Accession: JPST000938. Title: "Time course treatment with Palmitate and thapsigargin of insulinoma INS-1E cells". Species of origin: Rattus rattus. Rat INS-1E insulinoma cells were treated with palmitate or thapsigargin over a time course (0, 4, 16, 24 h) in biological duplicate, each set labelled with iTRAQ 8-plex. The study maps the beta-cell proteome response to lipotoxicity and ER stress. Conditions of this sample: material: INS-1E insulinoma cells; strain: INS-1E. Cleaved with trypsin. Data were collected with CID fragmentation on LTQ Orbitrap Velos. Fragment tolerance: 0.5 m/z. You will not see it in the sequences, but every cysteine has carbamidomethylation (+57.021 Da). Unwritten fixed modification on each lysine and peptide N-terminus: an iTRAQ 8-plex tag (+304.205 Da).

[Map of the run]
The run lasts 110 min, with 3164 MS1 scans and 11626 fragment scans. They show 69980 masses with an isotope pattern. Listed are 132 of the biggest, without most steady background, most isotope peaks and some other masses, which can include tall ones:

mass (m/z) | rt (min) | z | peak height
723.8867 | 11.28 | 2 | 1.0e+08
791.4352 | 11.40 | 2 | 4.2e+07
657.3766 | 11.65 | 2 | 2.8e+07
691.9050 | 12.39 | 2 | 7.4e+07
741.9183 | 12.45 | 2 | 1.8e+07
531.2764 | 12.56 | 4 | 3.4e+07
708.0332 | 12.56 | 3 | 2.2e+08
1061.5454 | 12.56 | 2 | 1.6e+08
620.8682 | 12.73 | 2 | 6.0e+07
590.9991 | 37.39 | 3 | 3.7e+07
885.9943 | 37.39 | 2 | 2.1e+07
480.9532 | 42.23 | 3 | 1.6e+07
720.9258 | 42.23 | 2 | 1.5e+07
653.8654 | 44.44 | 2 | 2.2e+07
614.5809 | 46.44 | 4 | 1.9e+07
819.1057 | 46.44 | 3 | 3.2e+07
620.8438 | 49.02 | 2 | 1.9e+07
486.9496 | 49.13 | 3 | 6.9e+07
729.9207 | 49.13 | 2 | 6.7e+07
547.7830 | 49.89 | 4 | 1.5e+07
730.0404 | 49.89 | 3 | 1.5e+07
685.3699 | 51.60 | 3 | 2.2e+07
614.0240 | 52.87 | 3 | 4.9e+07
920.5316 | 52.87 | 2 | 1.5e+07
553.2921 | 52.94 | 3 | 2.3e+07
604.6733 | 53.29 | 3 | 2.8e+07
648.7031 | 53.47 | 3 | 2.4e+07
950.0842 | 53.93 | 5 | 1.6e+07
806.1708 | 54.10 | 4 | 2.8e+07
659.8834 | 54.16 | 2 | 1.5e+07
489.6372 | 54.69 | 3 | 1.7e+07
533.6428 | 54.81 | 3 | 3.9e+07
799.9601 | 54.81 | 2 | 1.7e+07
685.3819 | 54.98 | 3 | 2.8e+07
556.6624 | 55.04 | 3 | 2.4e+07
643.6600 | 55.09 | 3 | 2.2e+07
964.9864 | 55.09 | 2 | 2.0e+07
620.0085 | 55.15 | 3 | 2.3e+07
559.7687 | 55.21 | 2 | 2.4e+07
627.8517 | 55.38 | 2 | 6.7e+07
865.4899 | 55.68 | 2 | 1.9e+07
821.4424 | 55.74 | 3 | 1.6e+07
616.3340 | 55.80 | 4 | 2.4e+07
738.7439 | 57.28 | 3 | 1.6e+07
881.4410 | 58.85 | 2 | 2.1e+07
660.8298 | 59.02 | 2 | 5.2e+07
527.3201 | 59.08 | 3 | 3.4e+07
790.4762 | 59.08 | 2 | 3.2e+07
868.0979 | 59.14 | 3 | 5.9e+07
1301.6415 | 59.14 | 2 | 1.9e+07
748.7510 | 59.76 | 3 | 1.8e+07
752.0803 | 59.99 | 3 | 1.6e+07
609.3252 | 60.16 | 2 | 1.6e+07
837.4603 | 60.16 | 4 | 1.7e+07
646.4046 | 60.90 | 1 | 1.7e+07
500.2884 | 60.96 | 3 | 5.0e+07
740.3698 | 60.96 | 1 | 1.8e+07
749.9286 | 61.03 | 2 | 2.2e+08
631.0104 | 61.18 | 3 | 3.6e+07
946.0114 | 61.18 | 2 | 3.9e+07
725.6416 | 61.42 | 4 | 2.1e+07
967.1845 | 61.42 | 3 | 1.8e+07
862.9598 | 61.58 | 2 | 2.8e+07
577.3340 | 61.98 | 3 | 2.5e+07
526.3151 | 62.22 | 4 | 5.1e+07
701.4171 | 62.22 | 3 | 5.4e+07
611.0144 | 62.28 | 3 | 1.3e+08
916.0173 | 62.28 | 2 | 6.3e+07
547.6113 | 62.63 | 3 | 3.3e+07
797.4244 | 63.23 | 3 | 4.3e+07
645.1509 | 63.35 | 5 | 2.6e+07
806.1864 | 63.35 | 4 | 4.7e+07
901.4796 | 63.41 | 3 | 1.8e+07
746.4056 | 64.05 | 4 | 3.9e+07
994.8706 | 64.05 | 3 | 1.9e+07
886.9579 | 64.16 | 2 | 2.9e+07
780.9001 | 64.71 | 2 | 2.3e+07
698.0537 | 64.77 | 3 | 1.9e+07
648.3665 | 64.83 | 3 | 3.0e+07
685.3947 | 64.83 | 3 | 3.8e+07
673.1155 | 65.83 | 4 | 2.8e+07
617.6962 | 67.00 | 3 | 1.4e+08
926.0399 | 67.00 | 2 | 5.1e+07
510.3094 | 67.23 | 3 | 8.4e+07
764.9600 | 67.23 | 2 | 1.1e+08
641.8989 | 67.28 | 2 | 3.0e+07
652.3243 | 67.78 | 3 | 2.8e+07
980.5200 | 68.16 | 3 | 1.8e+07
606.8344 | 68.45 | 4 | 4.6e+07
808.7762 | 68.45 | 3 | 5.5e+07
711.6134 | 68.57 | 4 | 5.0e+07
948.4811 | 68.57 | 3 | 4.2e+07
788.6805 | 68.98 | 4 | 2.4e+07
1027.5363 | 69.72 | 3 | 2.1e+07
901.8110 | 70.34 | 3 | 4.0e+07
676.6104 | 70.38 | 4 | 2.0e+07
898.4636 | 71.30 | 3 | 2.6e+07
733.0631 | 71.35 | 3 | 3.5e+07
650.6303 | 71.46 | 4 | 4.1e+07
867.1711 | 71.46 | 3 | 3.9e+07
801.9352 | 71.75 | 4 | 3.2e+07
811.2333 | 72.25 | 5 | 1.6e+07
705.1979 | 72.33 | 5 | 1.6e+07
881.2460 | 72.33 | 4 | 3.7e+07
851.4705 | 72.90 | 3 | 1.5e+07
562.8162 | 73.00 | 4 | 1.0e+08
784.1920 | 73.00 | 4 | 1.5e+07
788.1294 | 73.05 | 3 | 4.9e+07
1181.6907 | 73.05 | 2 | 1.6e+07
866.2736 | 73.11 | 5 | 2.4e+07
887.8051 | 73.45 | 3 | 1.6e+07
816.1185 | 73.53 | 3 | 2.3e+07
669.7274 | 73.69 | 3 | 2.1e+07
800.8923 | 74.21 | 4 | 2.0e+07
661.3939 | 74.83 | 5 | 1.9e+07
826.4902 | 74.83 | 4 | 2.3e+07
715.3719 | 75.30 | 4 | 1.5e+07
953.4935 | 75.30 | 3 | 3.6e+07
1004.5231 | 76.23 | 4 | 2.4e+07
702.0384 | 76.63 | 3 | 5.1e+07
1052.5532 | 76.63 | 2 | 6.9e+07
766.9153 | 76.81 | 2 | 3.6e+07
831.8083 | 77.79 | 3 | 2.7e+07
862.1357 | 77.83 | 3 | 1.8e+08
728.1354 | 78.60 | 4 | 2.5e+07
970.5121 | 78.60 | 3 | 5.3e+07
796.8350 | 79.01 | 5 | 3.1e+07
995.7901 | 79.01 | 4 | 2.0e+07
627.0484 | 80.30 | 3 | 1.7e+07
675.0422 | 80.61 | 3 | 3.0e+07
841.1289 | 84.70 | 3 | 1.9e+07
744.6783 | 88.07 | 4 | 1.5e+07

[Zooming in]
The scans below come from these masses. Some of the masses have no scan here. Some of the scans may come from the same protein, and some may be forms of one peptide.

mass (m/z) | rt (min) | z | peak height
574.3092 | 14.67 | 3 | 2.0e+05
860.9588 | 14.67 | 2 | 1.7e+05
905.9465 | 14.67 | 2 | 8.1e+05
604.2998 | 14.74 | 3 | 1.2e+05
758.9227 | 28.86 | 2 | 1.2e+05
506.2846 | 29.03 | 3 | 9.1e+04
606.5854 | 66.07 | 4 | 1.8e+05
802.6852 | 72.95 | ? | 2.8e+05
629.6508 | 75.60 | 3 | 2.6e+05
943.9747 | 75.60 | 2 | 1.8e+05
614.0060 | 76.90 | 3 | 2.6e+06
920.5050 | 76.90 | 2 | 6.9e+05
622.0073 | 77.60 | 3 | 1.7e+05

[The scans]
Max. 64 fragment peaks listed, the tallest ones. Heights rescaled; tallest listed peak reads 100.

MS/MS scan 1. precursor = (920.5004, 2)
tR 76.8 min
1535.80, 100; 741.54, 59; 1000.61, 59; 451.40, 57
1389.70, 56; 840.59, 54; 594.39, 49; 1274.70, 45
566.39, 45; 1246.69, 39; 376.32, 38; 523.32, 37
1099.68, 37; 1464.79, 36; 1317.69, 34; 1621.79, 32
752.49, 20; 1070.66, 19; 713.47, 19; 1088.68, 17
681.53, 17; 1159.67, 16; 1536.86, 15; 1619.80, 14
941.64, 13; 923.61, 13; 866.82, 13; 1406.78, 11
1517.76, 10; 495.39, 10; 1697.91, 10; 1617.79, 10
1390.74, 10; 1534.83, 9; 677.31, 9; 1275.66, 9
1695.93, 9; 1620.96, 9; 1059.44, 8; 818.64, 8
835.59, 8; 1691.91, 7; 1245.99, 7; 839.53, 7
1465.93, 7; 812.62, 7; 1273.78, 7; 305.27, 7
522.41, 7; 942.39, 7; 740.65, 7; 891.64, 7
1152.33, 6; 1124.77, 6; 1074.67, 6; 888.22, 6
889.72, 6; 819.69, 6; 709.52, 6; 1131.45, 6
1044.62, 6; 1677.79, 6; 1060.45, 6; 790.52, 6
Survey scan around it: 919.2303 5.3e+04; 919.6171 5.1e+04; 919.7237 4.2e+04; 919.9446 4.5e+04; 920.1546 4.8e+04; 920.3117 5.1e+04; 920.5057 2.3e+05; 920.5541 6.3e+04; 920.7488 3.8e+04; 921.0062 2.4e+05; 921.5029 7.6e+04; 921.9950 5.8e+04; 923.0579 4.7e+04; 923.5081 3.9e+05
Top hit: AFAFVTFADDK [fairly high, 90%]
What each peak is: 451.40 = y1; 681.53 = y3; 752.49 = y4; 1000.61 = y6; 1099.68 = y7; 1246.69 = y8; 1317.69 = y9; 1464.79 = y10; 376.32 = b1; 523.32 = b2; 594.39 = b3; 741.54 = b4; 840.59 = b5; 941.64 = b6; 1088.68 = b7; 1159.67 = b8; 1274.70 = b9; 1389.70 = b10; 923.61 = b6-H2O; 1070.66 = b7-H2O; 495.39 = a2; 713.47 = a4; 812.62 = a5; 566.39 = y2 or a3; 1275.66 = b9 13C; 1390.74 = b10 13C; 1465.93 = y10 13C

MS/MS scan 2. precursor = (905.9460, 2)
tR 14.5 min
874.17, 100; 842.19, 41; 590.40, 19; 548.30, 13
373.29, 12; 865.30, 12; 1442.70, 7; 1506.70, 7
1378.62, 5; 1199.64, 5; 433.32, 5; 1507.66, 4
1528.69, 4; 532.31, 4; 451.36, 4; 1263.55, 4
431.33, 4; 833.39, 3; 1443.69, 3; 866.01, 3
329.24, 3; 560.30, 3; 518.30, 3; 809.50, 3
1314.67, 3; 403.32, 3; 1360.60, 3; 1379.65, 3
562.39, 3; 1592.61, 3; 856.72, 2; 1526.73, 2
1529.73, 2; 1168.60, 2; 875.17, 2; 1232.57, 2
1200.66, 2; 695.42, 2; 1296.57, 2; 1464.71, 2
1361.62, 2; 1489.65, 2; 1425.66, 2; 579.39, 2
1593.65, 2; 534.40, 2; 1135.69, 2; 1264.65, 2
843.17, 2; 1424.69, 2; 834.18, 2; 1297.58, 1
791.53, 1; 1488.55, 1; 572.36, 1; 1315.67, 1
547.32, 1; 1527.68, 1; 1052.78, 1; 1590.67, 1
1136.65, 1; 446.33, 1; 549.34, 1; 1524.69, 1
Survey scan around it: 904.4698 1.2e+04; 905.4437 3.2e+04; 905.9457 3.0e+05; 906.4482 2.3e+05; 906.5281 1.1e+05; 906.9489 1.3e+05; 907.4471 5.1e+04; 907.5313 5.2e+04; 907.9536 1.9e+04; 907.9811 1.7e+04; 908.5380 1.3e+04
Top hit: QDFNM(+15.99)M(+15.99)EQK [fairly high, 90%]
What each peak is: 451.36 = y1; 579.39 = y2; 1263.55 = y7; 1378.62 = y8; 548.30 = b2; 695.42 = b3; 809.50 = b4; 1232.57 = b7; 562.39 = y2-NH3; 549.34 = b2 13C; 1264.65 = y7 13C; 1379.65 = y8 13C

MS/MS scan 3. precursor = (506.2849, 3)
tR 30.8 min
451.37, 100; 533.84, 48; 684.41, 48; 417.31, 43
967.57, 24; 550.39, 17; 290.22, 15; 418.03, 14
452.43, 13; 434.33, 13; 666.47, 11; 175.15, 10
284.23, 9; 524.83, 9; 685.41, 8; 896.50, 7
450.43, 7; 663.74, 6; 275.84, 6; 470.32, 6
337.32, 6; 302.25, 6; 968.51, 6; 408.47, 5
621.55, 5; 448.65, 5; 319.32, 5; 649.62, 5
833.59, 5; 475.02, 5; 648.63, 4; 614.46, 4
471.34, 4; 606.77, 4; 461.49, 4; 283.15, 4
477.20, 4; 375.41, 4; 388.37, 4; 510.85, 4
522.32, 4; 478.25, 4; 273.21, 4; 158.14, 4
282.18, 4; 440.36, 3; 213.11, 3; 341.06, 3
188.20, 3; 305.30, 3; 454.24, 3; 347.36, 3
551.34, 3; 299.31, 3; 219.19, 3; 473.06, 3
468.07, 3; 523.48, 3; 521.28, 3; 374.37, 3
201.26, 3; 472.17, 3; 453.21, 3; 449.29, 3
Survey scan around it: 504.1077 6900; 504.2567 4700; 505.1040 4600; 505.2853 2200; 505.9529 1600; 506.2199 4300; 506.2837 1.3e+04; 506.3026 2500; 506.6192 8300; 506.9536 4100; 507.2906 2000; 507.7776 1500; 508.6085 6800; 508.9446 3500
Top hit: ESYPDAVK [high, 99%]
What each peak is: 451.37 = y1; 550.39 = y2; 621.55 = y3; 833.59 = y5; 417.31 = y5²⁺; 434.33 = b1; 521.28 = b2; 684.41 = b3; 896.50 = b5; 967.57 = b6; 533.84 = b7²⁺; 666.47 = b3-H2O; 524.83 = b7-H2O²⁺; 452.43 = y1 13C; 551.34 = y2 13C; 685.41 = b3 13C; 968.51 = b6 13C

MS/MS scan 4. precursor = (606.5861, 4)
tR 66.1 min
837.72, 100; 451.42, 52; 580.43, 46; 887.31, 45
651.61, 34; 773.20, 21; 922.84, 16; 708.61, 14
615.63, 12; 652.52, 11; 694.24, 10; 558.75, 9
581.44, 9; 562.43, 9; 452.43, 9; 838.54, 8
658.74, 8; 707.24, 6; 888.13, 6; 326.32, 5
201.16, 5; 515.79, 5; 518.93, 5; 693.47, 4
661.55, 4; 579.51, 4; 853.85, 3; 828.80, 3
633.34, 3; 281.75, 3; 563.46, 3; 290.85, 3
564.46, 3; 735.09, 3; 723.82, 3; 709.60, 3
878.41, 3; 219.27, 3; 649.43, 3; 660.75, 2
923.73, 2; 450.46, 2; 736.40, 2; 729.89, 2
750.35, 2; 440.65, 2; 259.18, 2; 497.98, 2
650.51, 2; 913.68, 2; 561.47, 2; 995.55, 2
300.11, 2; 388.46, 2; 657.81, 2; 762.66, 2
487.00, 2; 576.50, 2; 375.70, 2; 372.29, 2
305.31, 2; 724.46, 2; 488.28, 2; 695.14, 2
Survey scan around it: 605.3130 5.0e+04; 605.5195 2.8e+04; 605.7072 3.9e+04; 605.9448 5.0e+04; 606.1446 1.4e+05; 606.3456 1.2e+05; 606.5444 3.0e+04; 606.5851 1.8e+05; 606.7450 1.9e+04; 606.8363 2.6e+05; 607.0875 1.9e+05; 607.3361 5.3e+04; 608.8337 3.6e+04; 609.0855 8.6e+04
Top hit: ELFITHEQLEEVAEK [high, 99%]
What each peak is: 451.42 = y1; 580.43 = y2; 290.85 = y2²⁺; 651.61 = y3; 326.32 = y3²⁺; 694.24 = b3; 708.61 = b9²⁺; 773.20 = b10²⁺; 837.72 = b11²⁺; 887.31 = b12²⁺; 922.84 = b13²⁺; 562.43 = y2-H2O; 452.43 = y1 13C; 581.44 = y2 13C; 652.52 = y3 13C; 695.14 = b3 13C

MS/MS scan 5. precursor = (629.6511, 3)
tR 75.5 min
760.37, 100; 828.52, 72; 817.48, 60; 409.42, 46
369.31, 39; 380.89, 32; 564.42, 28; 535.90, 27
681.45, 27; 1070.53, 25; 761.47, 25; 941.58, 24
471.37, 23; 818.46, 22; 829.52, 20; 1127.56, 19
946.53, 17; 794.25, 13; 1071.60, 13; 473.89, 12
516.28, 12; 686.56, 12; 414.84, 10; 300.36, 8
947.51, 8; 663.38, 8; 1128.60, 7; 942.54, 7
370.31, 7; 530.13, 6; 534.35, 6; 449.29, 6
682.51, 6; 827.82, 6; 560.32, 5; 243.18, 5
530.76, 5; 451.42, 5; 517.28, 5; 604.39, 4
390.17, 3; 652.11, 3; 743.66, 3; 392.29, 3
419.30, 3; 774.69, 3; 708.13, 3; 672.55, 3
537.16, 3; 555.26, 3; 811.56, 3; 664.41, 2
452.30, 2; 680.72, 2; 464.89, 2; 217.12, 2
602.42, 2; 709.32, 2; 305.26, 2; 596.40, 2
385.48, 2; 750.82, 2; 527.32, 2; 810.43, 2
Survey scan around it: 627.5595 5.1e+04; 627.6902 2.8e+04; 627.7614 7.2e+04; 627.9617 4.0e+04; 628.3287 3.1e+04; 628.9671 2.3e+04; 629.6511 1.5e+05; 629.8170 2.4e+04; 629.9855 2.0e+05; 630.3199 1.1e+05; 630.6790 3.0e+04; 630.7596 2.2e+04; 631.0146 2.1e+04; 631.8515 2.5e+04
Top hit: NDFFLEGPFM(+15.99)PPR [high, 99%]
What each peak is: 369.31 = y3; 516.28 = y4; 760.37 = y6; 380.89 = y6²⁺; 817.48 = y7; 409.42 = y7²⁺; 946.53 = y8; 473.89 = y8²⁺; 419.30 = b1; 534.35 = b2; 681.45 = b3; 828.52 = b4; 414.84 = b4²⁺; 941.58 = b5; 471.37 = b5²⁺; 1070.53 = b6; 535.90 = b6²⁺; 1127.56 = b7; 564.42 = b7²⁺; 686.56 = b9²⁺; 811.56 = b4-NH3; 370.31 = y3 13C; 682.51 = b3 13C; 761.47 = y6 13C; 818.46 = y7 13C; 829.52 = b4 13C; 942.54 = b5 13C; 947.51 = y8 13C; 1071.60 = b6 13C; 1128.60 = b7 13C

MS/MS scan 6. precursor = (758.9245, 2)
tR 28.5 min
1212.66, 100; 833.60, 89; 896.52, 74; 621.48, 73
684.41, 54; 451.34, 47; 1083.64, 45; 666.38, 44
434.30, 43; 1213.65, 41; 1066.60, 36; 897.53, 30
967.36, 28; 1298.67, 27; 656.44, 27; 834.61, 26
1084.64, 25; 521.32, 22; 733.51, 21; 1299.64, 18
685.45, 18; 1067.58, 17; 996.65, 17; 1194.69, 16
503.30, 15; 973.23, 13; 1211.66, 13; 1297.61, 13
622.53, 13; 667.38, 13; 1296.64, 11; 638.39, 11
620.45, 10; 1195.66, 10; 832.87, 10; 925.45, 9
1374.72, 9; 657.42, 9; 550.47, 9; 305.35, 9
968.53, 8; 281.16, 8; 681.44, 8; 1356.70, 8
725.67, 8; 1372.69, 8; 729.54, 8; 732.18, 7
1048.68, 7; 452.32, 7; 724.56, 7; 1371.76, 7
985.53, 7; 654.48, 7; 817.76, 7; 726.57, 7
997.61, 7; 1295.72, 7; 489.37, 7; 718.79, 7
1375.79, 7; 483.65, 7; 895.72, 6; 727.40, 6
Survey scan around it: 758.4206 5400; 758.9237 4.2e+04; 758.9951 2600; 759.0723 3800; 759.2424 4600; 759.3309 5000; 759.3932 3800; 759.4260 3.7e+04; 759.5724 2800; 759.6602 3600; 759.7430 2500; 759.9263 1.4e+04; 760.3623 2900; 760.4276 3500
Same neutral mass as scan 3, at another charge, but 2 min earlier. Shared peaks include that scan's b1, b2, b3, b5, y1, y2, y3 and y5.
Top hit: ESYPDAVK [high, 99%]
What each peak is: 451.34 = y1; 550.47 = y2; 621.48 = y3; 833.60 = y5; 996.65 = y6; 1083.64 = y7; 434.30 = b1; 521.32 = b2; 684.41 = b3; 896.52 = b5; 1066.60 = b7; 503.30 = b2-H2O; 666.38 = b3-H2O; 1048.68 = b7-H2O; 656.44 = a3; 452.32 = y1 13C; 622.53 = y3 13C; 667.38 = b3-H2O 13C; 685.45 = b3 13C; 834.61 = y5 13C; 897.53 = b5 13C; 997.61 = y6 13C; 1067.58 = b7 13C; 1084.64 = y7 13C

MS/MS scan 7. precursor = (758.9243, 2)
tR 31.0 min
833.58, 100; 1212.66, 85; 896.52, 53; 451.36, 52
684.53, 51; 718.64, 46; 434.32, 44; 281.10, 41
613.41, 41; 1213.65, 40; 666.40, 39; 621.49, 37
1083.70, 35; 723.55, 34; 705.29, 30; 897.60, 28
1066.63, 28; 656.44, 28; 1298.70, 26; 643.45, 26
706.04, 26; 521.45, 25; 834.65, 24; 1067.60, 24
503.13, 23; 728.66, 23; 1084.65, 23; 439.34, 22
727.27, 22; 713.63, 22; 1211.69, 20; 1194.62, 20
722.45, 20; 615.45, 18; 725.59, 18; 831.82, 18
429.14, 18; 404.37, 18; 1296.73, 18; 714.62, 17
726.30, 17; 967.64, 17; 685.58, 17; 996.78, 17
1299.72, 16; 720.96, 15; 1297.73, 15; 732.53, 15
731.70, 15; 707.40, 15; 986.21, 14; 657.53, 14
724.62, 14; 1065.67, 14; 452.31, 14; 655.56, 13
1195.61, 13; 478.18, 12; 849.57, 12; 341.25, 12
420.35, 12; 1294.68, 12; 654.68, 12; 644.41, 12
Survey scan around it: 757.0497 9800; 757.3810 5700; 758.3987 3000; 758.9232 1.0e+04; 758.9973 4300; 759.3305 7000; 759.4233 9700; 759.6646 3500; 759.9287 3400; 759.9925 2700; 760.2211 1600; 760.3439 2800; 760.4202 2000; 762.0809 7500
The same precursor as scan 6, but 2 min later. The peaks in common include that scan's b3, b5, b7, y1, y3, y5, y6 and y7.
Top hit: ESYPDAVK [high, 98%]
What each peak is: 451.36 = y1; 621.49 = y3; 833.58 = y5; 996.78 = y6; 1083.70 = y7; 434.32 = b1; 521.45 = b2; 684.53 = b3; 896.52 = b5; 967.64 = b6; 1066.63 = b7; 1065.67 = y7-H2O; 666.40 = b3-H2O; 656.44 = a3; 452.31 = y1 13C; 685.58 = b3 13C; 834.65 = y5 13C; 897.60 = b5 13C; 1067.60 = b7 13C; 1084.65 = y7 13C

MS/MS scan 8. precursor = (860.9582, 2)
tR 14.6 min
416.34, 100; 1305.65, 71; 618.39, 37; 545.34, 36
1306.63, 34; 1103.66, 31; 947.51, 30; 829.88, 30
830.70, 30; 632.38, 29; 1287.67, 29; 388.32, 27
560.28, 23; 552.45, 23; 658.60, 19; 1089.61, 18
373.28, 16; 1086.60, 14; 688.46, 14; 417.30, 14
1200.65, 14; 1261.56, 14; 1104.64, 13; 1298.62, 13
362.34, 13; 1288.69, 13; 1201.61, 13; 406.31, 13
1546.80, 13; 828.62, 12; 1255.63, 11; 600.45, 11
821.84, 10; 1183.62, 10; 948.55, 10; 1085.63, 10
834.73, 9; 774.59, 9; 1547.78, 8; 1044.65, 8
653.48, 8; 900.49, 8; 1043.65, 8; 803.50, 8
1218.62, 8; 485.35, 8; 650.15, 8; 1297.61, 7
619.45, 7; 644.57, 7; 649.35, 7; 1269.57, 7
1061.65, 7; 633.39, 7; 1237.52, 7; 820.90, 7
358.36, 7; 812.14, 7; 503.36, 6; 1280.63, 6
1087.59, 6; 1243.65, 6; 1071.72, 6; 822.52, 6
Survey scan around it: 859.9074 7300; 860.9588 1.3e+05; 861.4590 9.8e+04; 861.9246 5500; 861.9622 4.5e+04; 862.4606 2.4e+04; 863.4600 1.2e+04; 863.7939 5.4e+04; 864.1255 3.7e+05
Top hit: TPDRVSETDIQR [high, 99%]
What each peak is: 416.34 = y3; 632.38 = y5; 947.51 = y8; 1103.66 = y9; 552.45 = y9²⁺; 1218.62 = y10; 658.60 = y11²⁺; 406.31 = b1; 503.36 = b2; 618.39 = b3; 774.59 = b4; 1089.61 = b7; 545.34 = b7²⁺; 1305.65 = b9; 653.48 = b9²⁺; 1546.80 = b11; 1085.63 = y9-H2O; 1086.60 = y9-NH3; 1200.65 = y10-H2O; 1297.61 = y11-H2O; 1298.62 = y11-NH3; 649.35 = y11-H2O²⁺; 485.35 = b2-H2O; 600.45 = b3-H2O; 1071.72 = b7-H2O; 1287.67 = b9-H2O; 1061.65 = a7; 417.30 = y3 13C; 619.45 = b3 13C; 633.39 = y5 13C; 948.55 = y8 13C; 1087.59 = y9-NH3 13C; 1104.64 = y9 13C; 1306.63 = b9 13C; 1547.78 = b11 13C

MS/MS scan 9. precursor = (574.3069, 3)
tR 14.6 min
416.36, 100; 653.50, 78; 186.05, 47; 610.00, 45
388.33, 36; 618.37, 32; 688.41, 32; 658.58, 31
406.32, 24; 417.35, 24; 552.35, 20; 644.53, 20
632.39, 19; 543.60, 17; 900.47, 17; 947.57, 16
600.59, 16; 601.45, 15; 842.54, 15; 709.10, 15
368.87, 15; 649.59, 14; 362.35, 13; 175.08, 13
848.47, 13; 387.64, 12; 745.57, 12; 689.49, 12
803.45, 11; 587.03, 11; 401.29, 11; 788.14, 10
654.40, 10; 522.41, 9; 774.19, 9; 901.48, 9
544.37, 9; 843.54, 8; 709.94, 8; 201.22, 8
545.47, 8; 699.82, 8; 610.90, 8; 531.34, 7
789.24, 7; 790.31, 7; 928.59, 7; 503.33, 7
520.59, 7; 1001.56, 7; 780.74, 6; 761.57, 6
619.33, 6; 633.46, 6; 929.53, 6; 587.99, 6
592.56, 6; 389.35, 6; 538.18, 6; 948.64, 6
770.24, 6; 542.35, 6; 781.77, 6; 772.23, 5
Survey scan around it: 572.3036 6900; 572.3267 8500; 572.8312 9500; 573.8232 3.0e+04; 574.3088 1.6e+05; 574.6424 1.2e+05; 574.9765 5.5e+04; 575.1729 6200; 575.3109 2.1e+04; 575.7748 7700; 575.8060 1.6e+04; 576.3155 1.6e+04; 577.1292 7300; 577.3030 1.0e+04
Same neutral mass as scan 8, in a different charge state and at about the same time. The peaks in common include that scan's b2, b3, b9²⁺, y3, y5, y8, y9²⁺ and y11²⁺.
Top hit: TPDRVSETDIQR [high, 99%]
What each peak is: 175.08 = y1; 416.36 = y3; 531.34 = y4; 632.39 = y5; 761.57 = y6; 848.47 = y7; 947.57 = y8; 552.35 = y9²⁺; 368.87 = y9³⁺; 610.00 = y10²⁺; 658.58 = y11²⁺; 406.32 = b1; 503.33 = b2; 618.37 = b3; 653.50 = b9²⁺; 774.19 = b11²⁺; 587.03 = b8-H2O²⁺; 644.53 = b9-H2O²⁺; 417.35 = y3 13C; 619.33 = b3 13C; 633.46 = y5 13C; 948.64 = y8 13C

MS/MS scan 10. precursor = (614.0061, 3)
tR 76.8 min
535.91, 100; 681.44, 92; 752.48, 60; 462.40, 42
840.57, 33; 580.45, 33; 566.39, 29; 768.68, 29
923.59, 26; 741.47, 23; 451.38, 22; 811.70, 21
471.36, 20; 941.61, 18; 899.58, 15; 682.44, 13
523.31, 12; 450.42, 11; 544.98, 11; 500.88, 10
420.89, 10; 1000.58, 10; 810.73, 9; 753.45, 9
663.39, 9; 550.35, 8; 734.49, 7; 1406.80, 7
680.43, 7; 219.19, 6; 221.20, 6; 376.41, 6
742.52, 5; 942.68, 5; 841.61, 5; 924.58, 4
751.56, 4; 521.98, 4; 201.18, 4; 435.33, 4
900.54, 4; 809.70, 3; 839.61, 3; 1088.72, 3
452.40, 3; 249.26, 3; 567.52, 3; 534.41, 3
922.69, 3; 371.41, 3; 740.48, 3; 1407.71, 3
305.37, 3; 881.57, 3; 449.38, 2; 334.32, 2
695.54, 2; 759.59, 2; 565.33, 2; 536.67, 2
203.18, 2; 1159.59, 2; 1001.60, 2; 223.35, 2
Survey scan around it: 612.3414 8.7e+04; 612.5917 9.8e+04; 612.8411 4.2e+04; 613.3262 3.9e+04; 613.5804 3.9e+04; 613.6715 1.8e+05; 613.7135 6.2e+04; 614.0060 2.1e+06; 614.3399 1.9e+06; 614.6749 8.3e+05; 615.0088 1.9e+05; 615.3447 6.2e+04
The same neutral mass as scan 1, at another charge and at about the same time. Recurring here: scan 1's b5, b6, b7, b8, y1, y3, y4 and y6.
Top hit: AFAFVTFADDK [high, 99%]
What each peak is: 451.38 = y1; 566.39 = y2; 681.44 = y3; 752.48 = y4; 899.58 = y5; 450.42 = y5²⁺; 1000.58 = y6; 500.88 = y6²⁺; 550.35 = y7²⁺; 376.41 = b1; 523.31 = b2; 741.47 = b4; 840.57 = b5; 420.89 = b5²⁺; 941.61 = b6; 471.36 = b6²⁺; 1088.72 = b7; 544.98 = b7²⁺; 1159.59 = b8; 580.45 = b8²⁺; 695.54 = b10²⁺; 663.39 = y3-H2O; 734.49 = y4-H2O; 881.57 = y5-H2O; 923.59 = b6-H2O; 462.40 = b6-H2O²⁺; 535.91 = b7-H2O²⁺; 452.40 = y1 13C; 567.52 = y2 13C; 682.44 = y3 13C; 742.52 = b4 13C; 753.45 = y4 13C; 841.61 = b5 13C; 900.54 = y5 13C; 924.58 = b6-H2O 13C; 942.68 = b6 13C; 1001.60 = y6 13C

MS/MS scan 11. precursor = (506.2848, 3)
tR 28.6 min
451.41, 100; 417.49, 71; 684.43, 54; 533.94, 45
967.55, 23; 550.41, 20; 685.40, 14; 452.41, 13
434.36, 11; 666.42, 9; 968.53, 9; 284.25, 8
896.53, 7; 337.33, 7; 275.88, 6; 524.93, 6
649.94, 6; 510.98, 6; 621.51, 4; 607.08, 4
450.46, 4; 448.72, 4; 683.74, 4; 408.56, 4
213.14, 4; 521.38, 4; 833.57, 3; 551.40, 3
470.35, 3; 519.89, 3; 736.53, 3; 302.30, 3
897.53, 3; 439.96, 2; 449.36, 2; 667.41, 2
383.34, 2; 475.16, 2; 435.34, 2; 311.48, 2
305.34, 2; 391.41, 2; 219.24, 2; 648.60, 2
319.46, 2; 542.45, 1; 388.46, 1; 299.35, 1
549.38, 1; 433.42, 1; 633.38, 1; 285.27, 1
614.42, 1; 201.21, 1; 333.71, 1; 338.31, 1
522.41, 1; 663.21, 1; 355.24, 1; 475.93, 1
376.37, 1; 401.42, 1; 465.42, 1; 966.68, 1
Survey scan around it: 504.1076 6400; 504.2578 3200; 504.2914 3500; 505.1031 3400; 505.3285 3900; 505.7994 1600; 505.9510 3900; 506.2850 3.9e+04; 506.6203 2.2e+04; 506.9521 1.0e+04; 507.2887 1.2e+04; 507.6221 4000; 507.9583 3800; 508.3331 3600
The same precursor as scan 3, but 2 min earlier. Recurring here: that scan's b5, b6, b7²⁺, y1, y2, y3, y5 and y5²⁺.
Top hit: ESYPDAVK [high, 99%]
What each peak is: 451.41 = y1; 550.41 = y2; 275.88 = y2²⁺; 621.51 = y3; 736.53 = y4; 833.57 = y5; 417.49 = y5²⁺; 434.36 = b1; 521.38 = b2; 684.43 = b3; 896.53 = b5; 448.72 = b5²⁺; 967.55 = b6; 533.94 = b7²⁺; 666.42 = b3-H2O; 439.96 = b5-H2O²⁺; 524.93 = b7-H2O²⁺; 435.34 = b1 13C; 452.41 = y1 13C; 522.41 = b2 13C; 551.40 = y2 13C; 667.41 = b3-H2O 13C; 685.40 = b3 13C; 897.53 = b5 13C; 968.53 = b6 13C

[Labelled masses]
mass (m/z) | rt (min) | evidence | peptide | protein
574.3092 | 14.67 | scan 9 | TPDRVSETDIQR | Scg5
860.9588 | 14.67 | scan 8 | TPDRVSETDIQR | Scg5
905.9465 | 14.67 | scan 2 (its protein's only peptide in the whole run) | QDFNM(+15.99)M(+15.99)EQK | Add1 (rests on one peptide)
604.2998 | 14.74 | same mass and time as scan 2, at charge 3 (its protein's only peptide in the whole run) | QDFNM(+15.99)M(+15.99)EQK | Add1 (rests on one peptide)
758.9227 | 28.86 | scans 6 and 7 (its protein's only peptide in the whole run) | ESYPDAVK | Nsmce1 (rests on one peptide)
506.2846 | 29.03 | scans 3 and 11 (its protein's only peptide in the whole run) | ESYPDAVK | Nsmce1 (rests on one peptide)
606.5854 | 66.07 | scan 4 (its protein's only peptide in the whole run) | ELFITHEQLEEVAEK | Haus3 (rests on one peptide)
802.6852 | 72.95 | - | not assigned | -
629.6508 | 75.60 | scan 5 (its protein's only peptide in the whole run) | NDFFLEGPFM(+15.99)PPR | Eif4g2 (rests on one peptide)
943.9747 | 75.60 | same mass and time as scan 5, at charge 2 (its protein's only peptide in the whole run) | NDFFLEGPFM(+15.99)PPR | Eif4g2 (rests on one peptide)
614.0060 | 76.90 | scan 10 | AFAFVTFADDK | Tardbp
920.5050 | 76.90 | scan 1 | AFAFVTFADDK | Tardbp
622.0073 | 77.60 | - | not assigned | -